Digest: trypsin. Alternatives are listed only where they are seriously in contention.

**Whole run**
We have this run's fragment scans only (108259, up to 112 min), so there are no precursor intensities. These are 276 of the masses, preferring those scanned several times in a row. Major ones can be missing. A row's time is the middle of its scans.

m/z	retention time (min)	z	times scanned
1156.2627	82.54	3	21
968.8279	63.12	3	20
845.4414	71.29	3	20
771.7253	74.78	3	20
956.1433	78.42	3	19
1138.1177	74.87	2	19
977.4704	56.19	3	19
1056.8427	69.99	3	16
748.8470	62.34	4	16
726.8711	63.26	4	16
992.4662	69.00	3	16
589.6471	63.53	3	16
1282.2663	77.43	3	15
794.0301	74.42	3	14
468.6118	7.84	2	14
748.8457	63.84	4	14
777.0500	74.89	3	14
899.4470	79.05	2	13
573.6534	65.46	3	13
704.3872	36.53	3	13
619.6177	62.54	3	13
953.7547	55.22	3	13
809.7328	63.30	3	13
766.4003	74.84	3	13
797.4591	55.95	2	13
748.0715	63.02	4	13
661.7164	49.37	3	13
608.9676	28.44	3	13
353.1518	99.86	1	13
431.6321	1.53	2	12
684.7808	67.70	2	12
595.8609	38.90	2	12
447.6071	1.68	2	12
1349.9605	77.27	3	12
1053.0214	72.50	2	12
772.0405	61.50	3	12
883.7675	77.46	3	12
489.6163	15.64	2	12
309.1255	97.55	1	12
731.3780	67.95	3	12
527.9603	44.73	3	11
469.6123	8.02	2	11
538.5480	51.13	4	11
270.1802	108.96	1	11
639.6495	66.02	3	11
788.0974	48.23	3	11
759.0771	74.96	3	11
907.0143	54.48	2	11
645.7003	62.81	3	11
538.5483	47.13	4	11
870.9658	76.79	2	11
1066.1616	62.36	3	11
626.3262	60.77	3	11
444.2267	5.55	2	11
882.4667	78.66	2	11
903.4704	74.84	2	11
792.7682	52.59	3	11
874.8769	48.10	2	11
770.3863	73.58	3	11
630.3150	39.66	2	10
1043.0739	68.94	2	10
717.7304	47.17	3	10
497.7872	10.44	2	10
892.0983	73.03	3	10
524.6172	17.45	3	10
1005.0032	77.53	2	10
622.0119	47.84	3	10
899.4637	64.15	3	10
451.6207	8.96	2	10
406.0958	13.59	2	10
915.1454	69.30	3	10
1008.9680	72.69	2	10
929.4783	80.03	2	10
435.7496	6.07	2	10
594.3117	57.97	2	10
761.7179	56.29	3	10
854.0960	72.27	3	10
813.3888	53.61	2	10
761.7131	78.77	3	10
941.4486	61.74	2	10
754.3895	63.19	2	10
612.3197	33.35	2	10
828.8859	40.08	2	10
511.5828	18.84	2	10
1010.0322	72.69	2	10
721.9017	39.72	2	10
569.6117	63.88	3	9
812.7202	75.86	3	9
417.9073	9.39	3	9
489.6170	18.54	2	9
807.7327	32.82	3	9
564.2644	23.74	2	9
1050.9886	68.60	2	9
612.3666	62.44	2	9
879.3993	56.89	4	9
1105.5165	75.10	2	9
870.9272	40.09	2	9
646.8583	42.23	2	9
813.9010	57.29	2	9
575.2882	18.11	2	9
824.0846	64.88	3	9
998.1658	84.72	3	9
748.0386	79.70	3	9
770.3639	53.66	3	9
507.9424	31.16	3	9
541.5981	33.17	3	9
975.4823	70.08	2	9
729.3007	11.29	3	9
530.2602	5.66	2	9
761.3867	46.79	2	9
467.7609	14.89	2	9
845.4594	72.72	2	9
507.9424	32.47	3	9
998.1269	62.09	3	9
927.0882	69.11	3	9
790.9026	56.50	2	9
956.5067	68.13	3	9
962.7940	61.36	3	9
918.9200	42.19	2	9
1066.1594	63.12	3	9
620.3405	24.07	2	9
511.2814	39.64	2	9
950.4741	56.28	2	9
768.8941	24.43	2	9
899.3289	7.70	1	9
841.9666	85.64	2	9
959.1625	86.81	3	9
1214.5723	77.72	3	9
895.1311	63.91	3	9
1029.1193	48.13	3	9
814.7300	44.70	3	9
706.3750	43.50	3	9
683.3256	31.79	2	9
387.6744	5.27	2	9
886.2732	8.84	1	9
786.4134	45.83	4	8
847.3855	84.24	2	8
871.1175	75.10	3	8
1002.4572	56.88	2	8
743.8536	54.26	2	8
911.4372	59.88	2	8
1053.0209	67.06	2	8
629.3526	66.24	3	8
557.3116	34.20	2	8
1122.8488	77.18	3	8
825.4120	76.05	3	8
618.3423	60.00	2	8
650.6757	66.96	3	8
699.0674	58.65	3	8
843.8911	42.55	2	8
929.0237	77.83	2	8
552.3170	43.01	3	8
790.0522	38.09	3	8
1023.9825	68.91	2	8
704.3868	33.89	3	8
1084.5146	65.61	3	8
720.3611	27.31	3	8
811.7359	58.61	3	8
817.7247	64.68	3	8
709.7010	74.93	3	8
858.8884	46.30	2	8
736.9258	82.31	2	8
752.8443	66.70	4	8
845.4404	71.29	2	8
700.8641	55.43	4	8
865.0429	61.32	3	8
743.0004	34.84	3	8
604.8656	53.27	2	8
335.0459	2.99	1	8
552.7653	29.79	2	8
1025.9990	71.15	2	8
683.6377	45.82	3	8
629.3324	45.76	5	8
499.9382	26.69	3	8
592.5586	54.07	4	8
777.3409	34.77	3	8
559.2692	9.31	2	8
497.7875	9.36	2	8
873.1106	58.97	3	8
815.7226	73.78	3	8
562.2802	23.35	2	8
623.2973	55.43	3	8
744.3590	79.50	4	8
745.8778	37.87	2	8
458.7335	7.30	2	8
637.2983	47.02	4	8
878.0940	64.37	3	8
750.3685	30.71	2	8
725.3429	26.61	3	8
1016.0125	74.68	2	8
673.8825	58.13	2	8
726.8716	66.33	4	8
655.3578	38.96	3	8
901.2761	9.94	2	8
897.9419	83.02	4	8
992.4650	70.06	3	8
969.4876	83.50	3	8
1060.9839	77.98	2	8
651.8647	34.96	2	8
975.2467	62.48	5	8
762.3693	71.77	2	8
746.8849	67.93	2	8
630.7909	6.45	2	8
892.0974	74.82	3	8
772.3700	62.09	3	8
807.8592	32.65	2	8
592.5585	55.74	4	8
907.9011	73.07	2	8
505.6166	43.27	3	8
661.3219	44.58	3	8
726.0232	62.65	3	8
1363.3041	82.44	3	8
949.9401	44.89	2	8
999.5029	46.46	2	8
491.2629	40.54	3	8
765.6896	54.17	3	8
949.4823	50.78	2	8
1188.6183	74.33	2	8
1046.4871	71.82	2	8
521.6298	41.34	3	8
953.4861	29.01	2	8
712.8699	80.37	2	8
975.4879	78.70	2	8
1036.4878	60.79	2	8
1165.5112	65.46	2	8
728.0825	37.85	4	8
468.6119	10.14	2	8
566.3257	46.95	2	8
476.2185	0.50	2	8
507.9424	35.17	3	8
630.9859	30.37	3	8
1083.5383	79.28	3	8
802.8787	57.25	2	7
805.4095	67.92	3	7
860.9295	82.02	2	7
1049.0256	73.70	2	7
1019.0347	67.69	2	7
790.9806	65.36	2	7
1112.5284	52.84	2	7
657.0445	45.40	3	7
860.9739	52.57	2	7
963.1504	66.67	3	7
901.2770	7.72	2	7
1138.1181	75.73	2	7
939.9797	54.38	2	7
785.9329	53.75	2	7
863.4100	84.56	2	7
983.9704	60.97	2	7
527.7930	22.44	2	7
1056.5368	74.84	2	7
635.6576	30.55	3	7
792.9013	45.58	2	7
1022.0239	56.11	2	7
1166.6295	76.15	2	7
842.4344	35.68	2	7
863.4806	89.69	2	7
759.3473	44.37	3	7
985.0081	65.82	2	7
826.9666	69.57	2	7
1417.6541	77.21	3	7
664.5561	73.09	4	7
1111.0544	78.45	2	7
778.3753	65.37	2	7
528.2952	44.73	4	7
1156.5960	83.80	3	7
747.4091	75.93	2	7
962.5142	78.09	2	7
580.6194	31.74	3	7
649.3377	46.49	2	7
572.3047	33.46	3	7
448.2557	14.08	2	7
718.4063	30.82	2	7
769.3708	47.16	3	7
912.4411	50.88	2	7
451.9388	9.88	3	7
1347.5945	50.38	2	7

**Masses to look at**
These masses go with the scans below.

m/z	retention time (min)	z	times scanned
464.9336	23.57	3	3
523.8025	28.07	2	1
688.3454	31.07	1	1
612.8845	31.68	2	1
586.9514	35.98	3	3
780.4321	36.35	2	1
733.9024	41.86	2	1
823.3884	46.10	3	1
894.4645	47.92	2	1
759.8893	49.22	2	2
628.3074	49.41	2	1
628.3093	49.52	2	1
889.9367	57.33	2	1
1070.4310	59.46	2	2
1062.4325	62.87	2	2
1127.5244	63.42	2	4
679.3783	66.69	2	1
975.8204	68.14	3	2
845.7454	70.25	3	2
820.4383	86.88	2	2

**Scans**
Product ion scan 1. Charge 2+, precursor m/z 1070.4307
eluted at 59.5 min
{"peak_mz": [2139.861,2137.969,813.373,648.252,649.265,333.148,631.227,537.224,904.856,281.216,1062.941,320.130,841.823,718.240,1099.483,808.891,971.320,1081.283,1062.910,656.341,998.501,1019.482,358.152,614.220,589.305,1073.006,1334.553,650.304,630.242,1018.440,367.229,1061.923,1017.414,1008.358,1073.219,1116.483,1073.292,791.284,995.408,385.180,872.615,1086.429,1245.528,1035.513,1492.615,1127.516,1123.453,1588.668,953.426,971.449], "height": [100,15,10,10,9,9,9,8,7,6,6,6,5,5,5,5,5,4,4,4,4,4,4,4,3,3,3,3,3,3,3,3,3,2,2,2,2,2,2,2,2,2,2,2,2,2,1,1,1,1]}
Peaks accounted for:
- 537.224: y(4)
- 650.304: y(5)
- 813.373: y(6)
- 1017.414: y(8)
- 1116.483: y(9)
- 1245.528: y(10)
- 1492.615: y(12)
- 333.148: b(3)
- 648.252: b(6)
- 1123.453: b(10)
- 953.426: y(8)-CH4SO
- 1099.483: y(9)-NH3
- 630.242: b(6)-H2O
- 631.227: b(6)-NH3
- 1061.923: p-NH3++
Ranking: {"ANFEGEC[Carbamidomethyl]SEVGM[Oxidation]YLC[Carbamidomethyl]MAR": 0.90}

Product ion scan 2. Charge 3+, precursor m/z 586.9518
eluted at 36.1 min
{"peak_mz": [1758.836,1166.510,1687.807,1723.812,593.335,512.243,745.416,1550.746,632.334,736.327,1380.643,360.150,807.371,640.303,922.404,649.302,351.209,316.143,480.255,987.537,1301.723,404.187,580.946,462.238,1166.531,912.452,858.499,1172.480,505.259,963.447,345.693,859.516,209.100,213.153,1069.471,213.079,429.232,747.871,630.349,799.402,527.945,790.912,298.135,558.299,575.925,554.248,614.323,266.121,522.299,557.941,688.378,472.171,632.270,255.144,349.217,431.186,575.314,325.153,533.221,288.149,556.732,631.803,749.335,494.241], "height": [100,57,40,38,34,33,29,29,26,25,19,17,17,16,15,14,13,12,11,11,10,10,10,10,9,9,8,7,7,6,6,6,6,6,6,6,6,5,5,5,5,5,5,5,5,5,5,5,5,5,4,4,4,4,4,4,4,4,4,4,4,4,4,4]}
Peaks accounted for:
- 512.243: y(4)
- 649.302: y(5)
- 325.153: y(5)++
- 736.327: y(6)
- 807.371: y(7)
- 404.187: y(7)++
- 922.404: y(8)
- 1069.471: y(9)
- 1166.531: y(10)
- 640.303: y(11)++
- 1380.643: y(12)
- 1550.746: y(14)
- 1687.807: y(15)
- 209.100: b(2)
- 266.121: b(3)
- 480.255: b(5)
- 593.335: b(6)
- 345.693: b(7)++
- 494.241: y(4)-H2O
- 632.270: y(5)-NH3
- 316.143: y(5)-H2O++
- 360.150: y(6)-NH3++
- 462.238: b(5)-H2O
- 580.946: p-H2O+++
- 1758.836: p
- 431.186: internal PFDA
Ranking: {"AHGITLPFDASHSYSR": 0.99}

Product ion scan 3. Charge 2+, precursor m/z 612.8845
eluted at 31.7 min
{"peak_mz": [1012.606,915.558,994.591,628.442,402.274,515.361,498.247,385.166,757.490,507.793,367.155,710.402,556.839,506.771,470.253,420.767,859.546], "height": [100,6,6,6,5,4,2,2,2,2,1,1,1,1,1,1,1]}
Peaks accounted for:
- 402.274: y(3)
- 515.361: y(4)
- 628.442: y(5)
- 757.490: y(6)
- 915.558: y(8)
- 1012.606: y(9)
- 710.402: b(7)
- 420.767: y(7)-H2O++
- 994.591: y(9)-H2O
- 385.166: internal PGTE
Ranking: {"LVPGTELIVKR": 0.99}

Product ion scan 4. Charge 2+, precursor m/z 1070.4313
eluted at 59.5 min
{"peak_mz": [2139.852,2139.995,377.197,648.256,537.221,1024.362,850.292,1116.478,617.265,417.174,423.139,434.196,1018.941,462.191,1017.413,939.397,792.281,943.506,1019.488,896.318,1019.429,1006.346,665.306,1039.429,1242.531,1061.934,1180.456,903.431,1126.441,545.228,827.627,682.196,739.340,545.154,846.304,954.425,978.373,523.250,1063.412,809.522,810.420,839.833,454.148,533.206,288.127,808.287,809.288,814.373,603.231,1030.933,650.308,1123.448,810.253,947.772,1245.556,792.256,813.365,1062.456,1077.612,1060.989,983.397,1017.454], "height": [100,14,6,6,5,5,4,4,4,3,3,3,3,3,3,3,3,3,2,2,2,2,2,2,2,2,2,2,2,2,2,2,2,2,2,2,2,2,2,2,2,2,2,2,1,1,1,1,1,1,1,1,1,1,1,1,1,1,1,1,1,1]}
Same precursor as scan 1 and at about the same time. Recurring here: scan 1's b(6), b(10), y(4), y(5), y(6), y(8) and y(9).
Peaks accounted for:
- 377.197: y(3)
- 537.221: y(4)
- 650.308: y(5)
- 813.365: y(6)
- 1017.413: y(8)
- 1116.478: y(9)
- 1245.556: y(10)
- 839.833: y(14)++
- 462.191: b(4)
- 648.256: b(6)
- 808.287: b(7)
- 1024.362: b(9)
- 1123.448: b(10)
- 1180.456: b(11)
- 1006.346: b(9)-H2O
- 1061.934: p-NH3++
- 2139.852: p
- 809.288: b(7) isotope
Ranking: {"ANFEGEC[Carbamidomethyl]SEVGM[Oxidation]YLC[Carbamidomethyl]MAR": 0.99}

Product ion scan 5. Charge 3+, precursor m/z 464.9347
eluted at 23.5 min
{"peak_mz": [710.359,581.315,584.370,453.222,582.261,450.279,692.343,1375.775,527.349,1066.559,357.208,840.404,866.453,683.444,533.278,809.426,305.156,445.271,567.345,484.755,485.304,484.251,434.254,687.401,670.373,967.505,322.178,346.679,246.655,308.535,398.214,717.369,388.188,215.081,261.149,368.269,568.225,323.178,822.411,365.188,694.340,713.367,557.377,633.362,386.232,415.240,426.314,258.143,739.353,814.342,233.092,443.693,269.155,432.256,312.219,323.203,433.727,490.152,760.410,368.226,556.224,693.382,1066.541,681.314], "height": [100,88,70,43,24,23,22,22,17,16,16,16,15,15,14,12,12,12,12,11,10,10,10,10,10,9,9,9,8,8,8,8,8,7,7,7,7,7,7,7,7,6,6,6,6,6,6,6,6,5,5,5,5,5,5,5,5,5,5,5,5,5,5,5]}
Peaks accounted for:
- 450.279: y(3)
- 581.315: y(4)
- 710.359: y(5)
- 809.426: y(6)
- 866.453: y(7)
- 433.727: y(7)++
- 967.505: y(8)
- 484.251: y(8)++
- 1066.559: y(9)
- 527.349: b(5)
- 584.370: b(6)
- 683.444: b(7)
- 692.343: y(5)-H2O
- 346.679: y(5)-H2O++
- 567.345: b(6)-NH3
- 258.143: internal VTG
- 357.208: internal VVTG
- 484.755: y(8)++ isotope
Ranking: {"KVVVTGVEMFRK": 0.99}

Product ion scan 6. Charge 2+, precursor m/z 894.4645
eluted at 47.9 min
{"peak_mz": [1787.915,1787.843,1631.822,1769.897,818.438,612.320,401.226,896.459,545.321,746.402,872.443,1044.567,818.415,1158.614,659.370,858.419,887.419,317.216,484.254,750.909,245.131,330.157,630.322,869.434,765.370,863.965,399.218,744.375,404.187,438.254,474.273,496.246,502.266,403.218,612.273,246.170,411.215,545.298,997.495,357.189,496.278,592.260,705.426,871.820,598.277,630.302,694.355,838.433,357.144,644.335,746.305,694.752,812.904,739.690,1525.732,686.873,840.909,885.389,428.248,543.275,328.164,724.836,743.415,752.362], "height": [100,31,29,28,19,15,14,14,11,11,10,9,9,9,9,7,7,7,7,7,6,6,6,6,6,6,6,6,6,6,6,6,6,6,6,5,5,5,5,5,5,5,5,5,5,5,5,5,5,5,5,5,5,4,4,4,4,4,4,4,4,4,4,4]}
Peaks accounted for:
- 317.216: y(3)
- 545.321: y(5)
- 659.370: y(6)
- 746.402: y(7)
- 1044.567: y(10)
- 1158.614: y(11)
- 694.355: y(13)++
- 750.909: y(14)++
- 1631.822: y(15)
- 401.226: b(4)
- 502.266: b(5)
- 630.322: b(6)
- 744.375: b(7)
- 858.419: b(8)
- 428.248: y(4)-H2O
- 484.254: b(5)-H2O
- 612.320: b(6)-H2O
- 1525.732: b(15)-NH3
- 474.273: a(5)
- 1787.915: p
Ranking: {"GVMLTQNNLASNVEAVK": 0.99}

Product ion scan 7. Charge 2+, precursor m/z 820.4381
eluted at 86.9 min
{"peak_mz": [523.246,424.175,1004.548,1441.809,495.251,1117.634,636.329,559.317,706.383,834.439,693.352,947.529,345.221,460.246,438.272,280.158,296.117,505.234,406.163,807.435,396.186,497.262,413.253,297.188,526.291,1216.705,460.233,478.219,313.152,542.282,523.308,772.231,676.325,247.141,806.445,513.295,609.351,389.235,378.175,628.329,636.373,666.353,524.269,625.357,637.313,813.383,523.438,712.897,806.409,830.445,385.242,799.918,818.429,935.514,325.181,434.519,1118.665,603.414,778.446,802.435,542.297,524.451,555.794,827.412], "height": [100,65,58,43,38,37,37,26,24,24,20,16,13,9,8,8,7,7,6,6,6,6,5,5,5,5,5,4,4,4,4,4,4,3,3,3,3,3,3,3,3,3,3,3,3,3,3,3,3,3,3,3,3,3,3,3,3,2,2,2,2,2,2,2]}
Peaks accounted for:
- 345.221: y(3)
- 460.246: y(4)
- 559.317: y(5)
- 706.383: y(6)
- 834.439: y(7)
- 947.529: y(8)
- 1004.548: y(9)
- 1117.634: y(10)
- 1216.705: y(11)
- 1441.809: y(13)
- 296.117: b(3)
- 424.175: b(4)
- 523.246: b(5)
- 636.329: b(6)
- 693.352: b(7)
- 806.445: b(8)
- 542.297: y(5)-NH3
- 712.897: y(13)-NH3++
- 406.163: b(4)-H2O
- 505.234: b(5)-H2O
- 676.325: b(7)-NH3
- 396.186: a(4)
- 495.251: a(5)
- 778.446: a(8)
- 247.141: internal FV
- 438.272: internal PQVL
Ranking: {"[Gln->pyro-Glu]-QSPQVLGLQFVDGIR": 0.99}

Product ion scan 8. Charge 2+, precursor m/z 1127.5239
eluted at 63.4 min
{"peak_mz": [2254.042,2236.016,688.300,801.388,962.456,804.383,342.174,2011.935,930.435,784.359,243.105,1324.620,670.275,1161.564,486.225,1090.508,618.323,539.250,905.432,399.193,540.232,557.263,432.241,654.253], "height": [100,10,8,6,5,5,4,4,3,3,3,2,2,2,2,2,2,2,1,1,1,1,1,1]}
Peaks accounted for:
- 432.241: y(4)
- 618.323: y(5)
- 804.383: y(7)
- 905.432: y(8)
- 962.456: y(9)
- 1090.508: y(10)
- 1161.564: y(11)
- 1324.620: y(12)
- 2011.935: y(19)
- 243.105: b(2)
- 342.174: b(3)
- 399.193: b(4)
- 486.225: b(5)
- 557.263: b(6)
- 688.300: b(7)
- 801.388: b(8)
- 930.435: b(9)
- 539.250: b(6)-H2O
- 540.232: b(6)-NH3
- 784.359: b(8)-NH3
- 2254.042: p
Ranking: {"NQVGSAMLEYAQGTGEWDAVK": 0.99}

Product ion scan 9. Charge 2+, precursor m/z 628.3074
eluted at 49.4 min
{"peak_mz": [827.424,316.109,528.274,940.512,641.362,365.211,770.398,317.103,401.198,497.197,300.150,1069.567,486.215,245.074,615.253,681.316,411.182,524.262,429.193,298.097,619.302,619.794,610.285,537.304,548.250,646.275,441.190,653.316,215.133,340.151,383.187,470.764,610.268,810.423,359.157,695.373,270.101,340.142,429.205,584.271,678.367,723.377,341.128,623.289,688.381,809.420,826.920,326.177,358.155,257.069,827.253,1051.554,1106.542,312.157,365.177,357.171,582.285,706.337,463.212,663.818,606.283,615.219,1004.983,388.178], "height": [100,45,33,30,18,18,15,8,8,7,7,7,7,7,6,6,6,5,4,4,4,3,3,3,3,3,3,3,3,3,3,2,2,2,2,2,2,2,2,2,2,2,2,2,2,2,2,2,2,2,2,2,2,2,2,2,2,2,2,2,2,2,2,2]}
Peaks accounted for:
- 365.211: y(3)
- 528.274: y(4)
- 641.362: y(5)
- 770.398: y(6)
- 827.424: y(7)
- 940.512: y(8)
- 470.764: y(8)++
- 1069.567: y(9)
- 316.109: b(3)
- 429.193: b(4)
- 486.215: b(5)
- 615.253: b(6)
- 809.420: y(7)-H2O
- 1051.554: y(9)-H2O
- 584.271: y(10)-NH3++
- 298.097: b(3)-H2O
- 411.182: b(4)-H2O
- 401.198: a(4)
- 619.302: p-H2O++
- 619.794: p-NH3++
- 245.074: internal DE
- 300.150: internal ELG
- 358.155: internal DEL
- 463.212: internal GEIY
Ranking: {"ADELGEIYFAK": 0.99}

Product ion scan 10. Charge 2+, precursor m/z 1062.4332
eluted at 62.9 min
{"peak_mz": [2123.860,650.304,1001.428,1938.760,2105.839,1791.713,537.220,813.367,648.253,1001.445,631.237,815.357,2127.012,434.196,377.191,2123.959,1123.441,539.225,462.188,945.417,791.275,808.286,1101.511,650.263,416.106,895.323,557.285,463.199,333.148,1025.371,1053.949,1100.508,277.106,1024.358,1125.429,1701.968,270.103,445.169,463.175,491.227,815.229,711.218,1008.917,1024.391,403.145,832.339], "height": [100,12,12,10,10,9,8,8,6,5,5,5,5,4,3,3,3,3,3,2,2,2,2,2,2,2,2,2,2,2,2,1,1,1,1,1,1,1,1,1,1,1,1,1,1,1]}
Compared with scan 1, the neutral mass is about 15.99 Da lighter. Shared peaks include scan 1's b(3), b(6), b(10), y(4), y(5) and y(6). Moved by the same mass: that scan's y(8) to 1001.428, y(9) to 1100.508.
Peaks accounted for:
- 377.191: y(3)
- 537.220: y(4)
- 650.304: y(5)
- 813.367: y(6)
- 1001.428: y(8)
- 1100.508: y(9)
- 1791.713: y(15)
- 1938.760: y(16)
- 333.148: b(3)
- 462.188: b(4)
- 648.253: b(6)
- 808.286: b(7)
- 895.323: b(8)
- 1024.358: b(9)
- 1123.441: b(10)
- 650.263: y(11)-NH3++
- 445.169: b(4)-NH3
- 631.237: b(6)-NH3
- 791.275: b(7)-NH3
- 463.175: internal FEGE
Ranking: {"ANFEGEC[Carbamidomethyl]SEVGMYLC[Carbamidomethyl]MAR": 0.99}

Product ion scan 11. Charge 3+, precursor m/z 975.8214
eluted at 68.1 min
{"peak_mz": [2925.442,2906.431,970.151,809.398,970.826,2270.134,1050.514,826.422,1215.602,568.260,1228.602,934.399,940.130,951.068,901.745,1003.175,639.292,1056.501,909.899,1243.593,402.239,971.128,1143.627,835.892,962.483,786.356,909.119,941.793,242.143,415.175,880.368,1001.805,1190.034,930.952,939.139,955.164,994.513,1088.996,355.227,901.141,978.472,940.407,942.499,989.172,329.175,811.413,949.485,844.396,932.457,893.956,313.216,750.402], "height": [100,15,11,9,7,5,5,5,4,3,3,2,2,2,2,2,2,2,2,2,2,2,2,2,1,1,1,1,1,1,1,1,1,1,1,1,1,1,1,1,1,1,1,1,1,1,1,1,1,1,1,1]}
Peaks accounted for:
- 402.239: y(3)
- 1050.514: y(19)++
- 2270.134: y(21)
- 1228.602: y(23)++
- 355.227: b(3)
- 826.422: b(8)
- 1056.501: b(20)++
- 568.260: b(5)-NH3
- 639.292: b(6)-NH3
- 809.398: b(8)-NH3
- 970.151: p-NH3+++
- 2925.442: p
Ranking: {"QILDDAGIVDTDGDGIRELDGQNINLR": 0.60}

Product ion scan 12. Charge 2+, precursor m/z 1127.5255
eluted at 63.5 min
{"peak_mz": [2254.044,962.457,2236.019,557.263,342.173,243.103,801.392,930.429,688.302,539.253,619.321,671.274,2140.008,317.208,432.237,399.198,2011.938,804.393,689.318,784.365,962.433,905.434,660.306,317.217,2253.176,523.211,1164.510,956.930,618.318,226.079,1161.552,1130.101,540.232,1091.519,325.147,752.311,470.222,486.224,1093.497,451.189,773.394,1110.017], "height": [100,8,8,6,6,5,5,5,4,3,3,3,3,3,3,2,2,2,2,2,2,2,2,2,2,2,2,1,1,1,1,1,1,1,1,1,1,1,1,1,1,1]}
Same precursor as scan 8 and at about the same time. Shared peaks include that scan's b(9), y(4), y(5), y(7), y(8), y(9), y(11) and y(19).
Peaks accounted for:
- 317.217: y(3)
- 432.237: y(4)
- 618.318: y(5)
- 804.393: y(7)
- 905.434: y(8)
- 962.457: y(9)
- 1161.552: y(11)
- 956.930: y(18)++
- 2011.938: y(19)
- 2140.008: y(20)
- 342.173: b(3)
- 399.198: b(4)
- 486.224: b(5)
- 557.263: b(6)
- 688.302: b(7)
- 801.392: b(8)
- 930.429: b(9)
- 1093.497: b(10)
- 226.079: b(2)-NH3
- 325.147: b(3)-NH3
- 539.253: b(6)-H2O
- 540.232: b(6)-NH3
- 671.274: b(7)-NH3
- 784.365: b(8)-NH3
- 773.394: a(8)
- 2254.044: p
Ranking: {"NQVGSAMLEYAQGTGEWDAVK": 0.99}

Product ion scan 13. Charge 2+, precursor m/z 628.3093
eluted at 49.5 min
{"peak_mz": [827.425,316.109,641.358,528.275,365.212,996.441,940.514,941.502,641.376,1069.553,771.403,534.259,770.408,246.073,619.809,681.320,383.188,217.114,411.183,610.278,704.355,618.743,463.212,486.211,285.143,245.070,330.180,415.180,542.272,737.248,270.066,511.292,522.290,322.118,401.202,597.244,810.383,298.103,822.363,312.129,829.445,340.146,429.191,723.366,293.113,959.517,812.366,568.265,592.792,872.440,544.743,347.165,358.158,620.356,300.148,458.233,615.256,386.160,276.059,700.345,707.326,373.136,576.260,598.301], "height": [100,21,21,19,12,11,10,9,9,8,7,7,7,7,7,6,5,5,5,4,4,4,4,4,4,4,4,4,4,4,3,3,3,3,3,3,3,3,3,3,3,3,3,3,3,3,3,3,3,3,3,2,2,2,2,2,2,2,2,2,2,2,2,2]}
Same precursor as scan 9 and at about the same time. Shared peaks include that scan's b(6), y(3), y(4), y(5), y(6), y(7), y(8) and y(9).
Peaks accounted for:
- 365.212: y(3)
- 528.275: y(4)
- 641.358: y(5)
- 770.408: y(6)
- 827.425: y(7)
- 940.514: y(8)
- 1069.553: y(9)
- 592.792: y(10)++
- 316.109: b(3)
- 429.191: b(4)
- 486.211: b(5)
- 615.256: b(6)
- 810.383: y(7)-NH3
- 298.103: b(3)-H2O
- 411.183: b(4)-H2O
- 597.244: b(6)-H2O
- 401.202: a(4)
- 619.809: p-NH3++
- 340.146: internal DEL-H2O
- 358.158: internal DEL
- 415.180: internal DELG
- 463.212: internal GEIY
Ranking: {"ADELGEIYFAK": 0.99}

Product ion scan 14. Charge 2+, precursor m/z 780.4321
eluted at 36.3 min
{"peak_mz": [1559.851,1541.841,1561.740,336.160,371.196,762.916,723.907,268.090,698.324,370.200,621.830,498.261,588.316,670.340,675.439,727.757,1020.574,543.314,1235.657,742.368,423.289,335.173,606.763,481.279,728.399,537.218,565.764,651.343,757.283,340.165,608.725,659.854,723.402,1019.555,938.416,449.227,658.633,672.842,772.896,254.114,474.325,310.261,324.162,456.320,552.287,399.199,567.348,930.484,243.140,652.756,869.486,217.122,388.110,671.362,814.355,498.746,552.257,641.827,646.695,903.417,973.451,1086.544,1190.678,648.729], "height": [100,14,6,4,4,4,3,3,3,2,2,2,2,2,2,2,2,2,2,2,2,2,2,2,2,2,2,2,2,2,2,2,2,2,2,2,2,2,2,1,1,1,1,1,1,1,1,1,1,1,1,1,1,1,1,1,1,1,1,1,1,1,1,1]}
Peaks accounted for:
- 474.325: y(4)
- 1019.555: y(9)
- 723.402: y(13)++
- 243.140: b(2)
- 371.196: b(3)
- 670.340: b(6)
- 973.451: b(9)
- 1086.544: b(10)
- 456.320: y(4)-H2O
- 641.827: b(12)-H2O++
- 1559.851: p
Ranking: {"NKQGLEDTSIITLK": 0.90}

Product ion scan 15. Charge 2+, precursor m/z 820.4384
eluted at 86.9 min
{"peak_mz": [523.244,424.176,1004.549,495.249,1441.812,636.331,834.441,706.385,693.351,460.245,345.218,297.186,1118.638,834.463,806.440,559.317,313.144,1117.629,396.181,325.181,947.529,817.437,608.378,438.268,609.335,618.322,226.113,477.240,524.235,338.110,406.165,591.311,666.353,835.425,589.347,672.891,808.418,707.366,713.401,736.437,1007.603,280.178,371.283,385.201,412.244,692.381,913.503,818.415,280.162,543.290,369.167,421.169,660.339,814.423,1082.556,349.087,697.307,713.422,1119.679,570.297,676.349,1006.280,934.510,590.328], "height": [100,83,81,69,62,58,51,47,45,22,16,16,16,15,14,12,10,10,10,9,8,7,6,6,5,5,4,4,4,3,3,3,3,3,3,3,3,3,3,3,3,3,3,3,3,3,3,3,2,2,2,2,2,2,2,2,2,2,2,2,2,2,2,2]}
The same precursor as scan 7 and at about the same time. Recurring here: scan 7's y(4), y(5), y(6), y(7), y(8), y(9), y(10) and y(13).
Peaks accounted for:
- 345.218: y(3)
- 460.245: y(4)
- 559.317: y(5)
- 706.385: y(6)
- 834.441: y(7)
- 947.529: y(8)
- 1004.549: y(9)
- 1117.629: y(10)
- 672.891: y(12)++
- 1441.812: y(13)
- 424.176: b(4)
- 523.244: b(5)
- 636.331: b(6)
- 693.351: b(7)
- 806.440: b(8)
- 934.510: b(9)
- 406.165: b(4)-H2O
- 618.322: b(6)-H2O
- 438.268: internal PQVL
- 608.378: internal PQVLGL
Ranking: {"[Gln->pyro-Glu]-QSPQVLGLQFVDGIR": 0.99}

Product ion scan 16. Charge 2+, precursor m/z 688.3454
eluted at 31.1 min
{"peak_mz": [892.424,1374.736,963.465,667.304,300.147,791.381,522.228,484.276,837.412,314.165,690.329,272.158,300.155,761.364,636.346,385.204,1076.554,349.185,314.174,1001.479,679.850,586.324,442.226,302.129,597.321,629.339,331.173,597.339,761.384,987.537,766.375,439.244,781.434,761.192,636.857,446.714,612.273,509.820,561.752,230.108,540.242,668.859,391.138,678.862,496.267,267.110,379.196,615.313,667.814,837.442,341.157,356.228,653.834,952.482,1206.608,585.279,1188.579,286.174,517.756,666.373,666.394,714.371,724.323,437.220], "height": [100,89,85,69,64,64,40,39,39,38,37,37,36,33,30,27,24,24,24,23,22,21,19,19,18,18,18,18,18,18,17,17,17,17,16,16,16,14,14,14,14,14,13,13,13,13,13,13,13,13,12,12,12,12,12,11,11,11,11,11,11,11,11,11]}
Peaks accounted for:
- 690.329: y(6)
- 791.381: y(7)
- 892.424: y(8)
- 446.714: y(8)++
- 963.465: y(9)
- 1076.554: y(10)
- 300.155: b(3)
- 484.276: b(5)
- 781.434: b(8)-H2O
- 272.158: a(3)
- 286.174: internal LAT
Ranking: {"VAELATTLEGDEK": 0.90}

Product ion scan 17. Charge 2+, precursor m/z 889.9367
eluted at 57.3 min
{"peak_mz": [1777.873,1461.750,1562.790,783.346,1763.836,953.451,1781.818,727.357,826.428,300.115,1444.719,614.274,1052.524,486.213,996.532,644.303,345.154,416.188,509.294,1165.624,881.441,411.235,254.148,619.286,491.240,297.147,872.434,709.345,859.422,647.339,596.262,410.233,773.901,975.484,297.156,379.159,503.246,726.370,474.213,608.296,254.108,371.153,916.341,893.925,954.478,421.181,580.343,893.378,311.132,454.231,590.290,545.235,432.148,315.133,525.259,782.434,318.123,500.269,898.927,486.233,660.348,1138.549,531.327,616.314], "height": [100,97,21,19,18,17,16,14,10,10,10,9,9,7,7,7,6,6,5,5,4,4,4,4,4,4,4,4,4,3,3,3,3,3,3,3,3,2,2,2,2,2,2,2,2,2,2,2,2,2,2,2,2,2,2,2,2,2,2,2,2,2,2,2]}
Peaks accounted for:
- 491.240: y(4)
- 783.346: y(6)
- 953.451: y(8)
- 1052.524: y(9)
- 1165.624: y(10)
- 647.339: y(11)++
- 1461.750: y(13)
- 1562.790: y(14)
- 318.123: b(3)
- 486.213: b(5)
- 614.274: b(6)
- 727.357: b(7)
- 826.428: b(8)
- 996.532: b(10)
- 474.213: y(4)-NH3
- 1444.719: y(13)-NH3
- 300.115: b(3)-H2O
- 596.262: b(6)-H2O
- 709.345: b(7)-H2O
- 881.441: p-NH3++
- 297.156: internal PAQ
- 580.343: internal PAQIVA
Ranking: {"DTTPAQIVAVYENTEK": 0.99}

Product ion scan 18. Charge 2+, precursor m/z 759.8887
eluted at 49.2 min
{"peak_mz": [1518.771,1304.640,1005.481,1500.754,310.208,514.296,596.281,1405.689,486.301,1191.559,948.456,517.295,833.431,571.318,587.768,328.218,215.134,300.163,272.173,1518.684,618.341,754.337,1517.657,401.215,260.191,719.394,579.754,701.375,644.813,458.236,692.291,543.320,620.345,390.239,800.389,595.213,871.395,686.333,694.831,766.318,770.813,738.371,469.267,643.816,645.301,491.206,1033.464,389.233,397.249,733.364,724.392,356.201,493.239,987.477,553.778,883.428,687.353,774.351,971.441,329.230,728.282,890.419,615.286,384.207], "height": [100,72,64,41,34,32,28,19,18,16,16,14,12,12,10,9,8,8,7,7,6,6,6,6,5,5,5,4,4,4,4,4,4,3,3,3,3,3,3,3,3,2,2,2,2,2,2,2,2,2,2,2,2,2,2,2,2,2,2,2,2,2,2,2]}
Peaks accounted for:
- 389.233: y(3)
- 517.295: y(4)
- 618.341: y(5)
- 719.394: y(6)
- 833.431: y(7)
- 948.456: y(8)
- 1005.481: y(9)
- 1191.559: y(10)
- 596.281: y(10)++
- 1304.640: y(11)
- 1405.689: y(12)
- 215.134: b(2)
- 328.218: b(3)
- 514.296: b(4)
- 571.318: b(5)
- 800.389: b(7)
- 701.375: y(6)-H2O
- 987.477: y(9)-H2O
- 587.768: y(10)-NH3++
- 643.816: y(11)-H2O++
- 694.831: y(12)-NH3++
- 310.208: b(3)-H2O
- 883.428: b(8)-H2O
- 486.301: a(4)
- 1518.771: p
- 401.215: internal TLW
- 458.236: internal TLWG
Ranking: {"LTLWGDNTTQEIK": 0.99}

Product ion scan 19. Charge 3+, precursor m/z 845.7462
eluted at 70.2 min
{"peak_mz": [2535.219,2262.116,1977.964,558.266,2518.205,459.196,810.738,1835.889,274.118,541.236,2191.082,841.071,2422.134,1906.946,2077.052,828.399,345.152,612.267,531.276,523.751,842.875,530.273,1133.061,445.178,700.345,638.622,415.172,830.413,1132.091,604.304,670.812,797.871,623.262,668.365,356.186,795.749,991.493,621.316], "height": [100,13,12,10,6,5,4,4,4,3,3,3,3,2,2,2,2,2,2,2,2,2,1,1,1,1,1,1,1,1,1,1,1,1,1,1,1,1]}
Peaks accounted for:
- 523.751: y(9)++
- 797.871: y(14)++
- 1835.889: y(16)
- 1906.946: y(17)
- 1977.964: y(18)
- 2077.052: y(19)
- 2191.082: y(20)
- 2262.116: y(21)
- 2422.134: y(22)
- 274.118: b(2)
- 459.196: b(4)
- 558.266: b(5)
- 700.345: b(7)
- 828.399: b(8)
- 541.236: b(5)-NH3
- 530.273: a(5)
- 2535.219: p
Ranking: {"LC[Carbamidomethyl]ANVAAQIVAFAC[Carbamidomethyl]GKEDENLNK": 0.90}

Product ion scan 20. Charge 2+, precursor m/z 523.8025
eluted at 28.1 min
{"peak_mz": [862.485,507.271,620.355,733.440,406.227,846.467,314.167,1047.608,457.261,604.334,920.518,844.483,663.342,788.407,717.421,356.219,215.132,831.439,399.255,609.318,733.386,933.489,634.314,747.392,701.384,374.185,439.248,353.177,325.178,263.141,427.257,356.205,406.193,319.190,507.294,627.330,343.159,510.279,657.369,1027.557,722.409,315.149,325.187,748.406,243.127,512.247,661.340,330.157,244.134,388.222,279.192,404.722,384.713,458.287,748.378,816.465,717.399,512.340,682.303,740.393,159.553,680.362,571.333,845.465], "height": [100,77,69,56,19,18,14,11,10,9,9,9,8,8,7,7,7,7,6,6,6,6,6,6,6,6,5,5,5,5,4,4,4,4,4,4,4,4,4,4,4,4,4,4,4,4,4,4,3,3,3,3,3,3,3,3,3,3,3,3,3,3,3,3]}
Peaks accounted for: no assignments
Ranking: unassigned

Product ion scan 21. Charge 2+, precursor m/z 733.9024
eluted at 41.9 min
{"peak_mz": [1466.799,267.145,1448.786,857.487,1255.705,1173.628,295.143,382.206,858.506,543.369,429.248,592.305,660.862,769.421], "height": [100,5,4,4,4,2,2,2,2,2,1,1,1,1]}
Peaks accounted for:
- 543.369: y(4)
- 857.487: y(8)
- 429.248: y(8)++
- 1255.705: y(12)
- 382.206: b(4)
- 769.421: y(7)-NH3
- 592.305: b(6)-H2O
- 1466.799: p
Ranking: {"NPGLIDAGADLVRR": 0.90}

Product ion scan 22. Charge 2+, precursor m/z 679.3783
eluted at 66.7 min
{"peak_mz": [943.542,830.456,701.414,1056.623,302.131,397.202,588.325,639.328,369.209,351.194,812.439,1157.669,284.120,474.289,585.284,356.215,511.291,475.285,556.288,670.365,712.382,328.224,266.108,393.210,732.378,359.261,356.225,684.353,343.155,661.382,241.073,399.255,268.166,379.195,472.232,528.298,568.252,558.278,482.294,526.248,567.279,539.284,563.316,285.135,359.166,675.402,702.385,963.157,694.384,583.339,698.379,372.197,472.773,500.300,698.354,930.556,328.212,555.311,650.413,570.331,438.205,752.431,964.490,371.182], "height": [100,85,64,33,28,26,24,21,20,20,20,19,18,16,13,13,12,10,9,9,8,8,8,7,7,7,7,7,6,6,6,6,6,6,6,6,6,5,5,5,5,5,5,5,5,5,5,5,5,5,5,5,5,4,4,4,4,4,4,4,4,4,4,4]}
Peaks accounted for:
- 359.261: y(3)
- 474.289: y(4)
- 588.325: y(5)
- 701.414: y(6)
- 830.456: y(7)
- 943.542: y(8)
- 1056.623: y(9)
- 302.131: b(3)
- 528.298: b(5)
- 812.439: y(7)-H2O
- 284.120: b(3)-H2O
- 397.202: b(4)-H2O
- 639.328: b(6)-H2O
- 500.300: a(5)
- 670.365: p-H2O++
- 356.215: internal ILE
Ranking: {"E[Methyl]ASILELNDLVK": 0.60}

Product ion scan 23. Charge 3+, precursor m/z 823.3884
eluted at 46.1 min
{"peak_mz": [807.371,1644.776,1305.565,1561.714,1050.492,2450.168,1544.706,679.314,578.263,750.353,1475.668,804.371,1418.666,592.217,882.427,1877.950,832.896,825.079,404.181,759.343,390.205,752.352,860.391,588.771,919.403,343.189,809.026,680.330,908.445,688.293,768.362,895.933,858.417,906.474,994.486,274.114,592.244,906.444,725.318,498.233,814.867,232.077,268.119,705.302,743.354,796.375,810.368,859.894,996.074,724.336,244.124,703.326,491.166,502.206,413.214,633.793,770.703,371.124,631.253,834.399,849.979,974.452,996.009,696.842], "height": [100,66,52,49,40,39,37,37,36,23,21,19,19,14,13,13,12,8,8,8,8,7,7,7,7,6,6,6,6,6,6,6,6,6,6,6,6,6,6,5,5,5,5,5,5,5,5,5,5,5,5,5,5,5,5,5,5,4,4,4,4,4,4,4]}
Peaks accounted for:
- 390.205: y(3)
- 578.263: y(5)
- 679.314: y(6)
- 750.353: y(7)
- 807.371: y(8)
- 906.444: y(9)
- 1050.492: y(11)
- 832.896: y(16)++
- 882.427: y(17)++
- 592.217: b(5)
- 705.302: b(6)
- 804.371: b(7)
- 919.403: b(8)
- 588.771: b(10)++
- 1305.565: b(11)
- 1418.666: b(12)
- 1475.668: b(13)
- 859.894: b(16)++
- 974.452: b(19)++
- 1544.706: b(14)-H2O
- 1644.776: b(15)-NH3
- 860.391: b(16)++ isotope
Ranking: {"TGC[Carbamidomethyl]C[Carbamidomethyl]LLVDKEEIGSVGATGMQSR": 0.99}

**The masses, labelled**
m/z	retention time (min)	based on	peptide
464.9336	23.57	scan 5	KVVVTGVEMFRK
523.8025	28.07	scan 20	not assigned
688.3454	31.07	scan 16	VAELATTLEGDEK
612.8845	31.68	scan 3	LVPGTELIVKR
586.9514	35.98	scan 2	AHGITLPFDASHSYSR
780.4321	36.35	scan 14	NKQGLEDTSIITLK
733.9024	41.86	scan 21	NPGLIDAGADLVRR
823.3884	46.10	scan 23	TGC[Carbamidomethyl]C[Carbamidomethyl]LLVDKEEIGSVGATGMQSR
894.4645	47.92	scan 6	GVMLTQNNLASNVEAVK
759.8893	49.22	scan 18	LTLWGDNTTQEIK
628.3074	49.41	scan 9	ADELGEIYFAK
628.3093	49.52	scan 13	ADELGEIYFAK
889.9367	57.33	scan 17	DTTPAQIVAVYENTEK
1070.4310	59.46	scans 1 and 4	ANFEGEC[Carbamidomethyl]SEVGM[Oxidation]YLC[Carbamidomethyl]MAR
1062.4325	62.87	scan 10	ANFEGEC[Carbamidomethyl]SEVGMYLC[Carbamidomethyl]MAR
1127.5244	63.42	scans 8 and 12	NQVGSAMLEYAQGTGEWDAVK
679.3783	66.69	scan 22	E[Methyl]ASILELNDLVK (uncertain)
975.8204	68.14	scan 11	QILDDAGIVDTDGDGIRELDGQNINLR (uncertain)
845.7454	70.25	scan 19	LC[Carbamidomethyl]ANVAAQIVAFAC[Carbamidomethyl]GKEDENLNK
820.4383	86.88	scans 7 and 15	[Gln->pyro-Glu]-QSPQVLGLQFVDGIR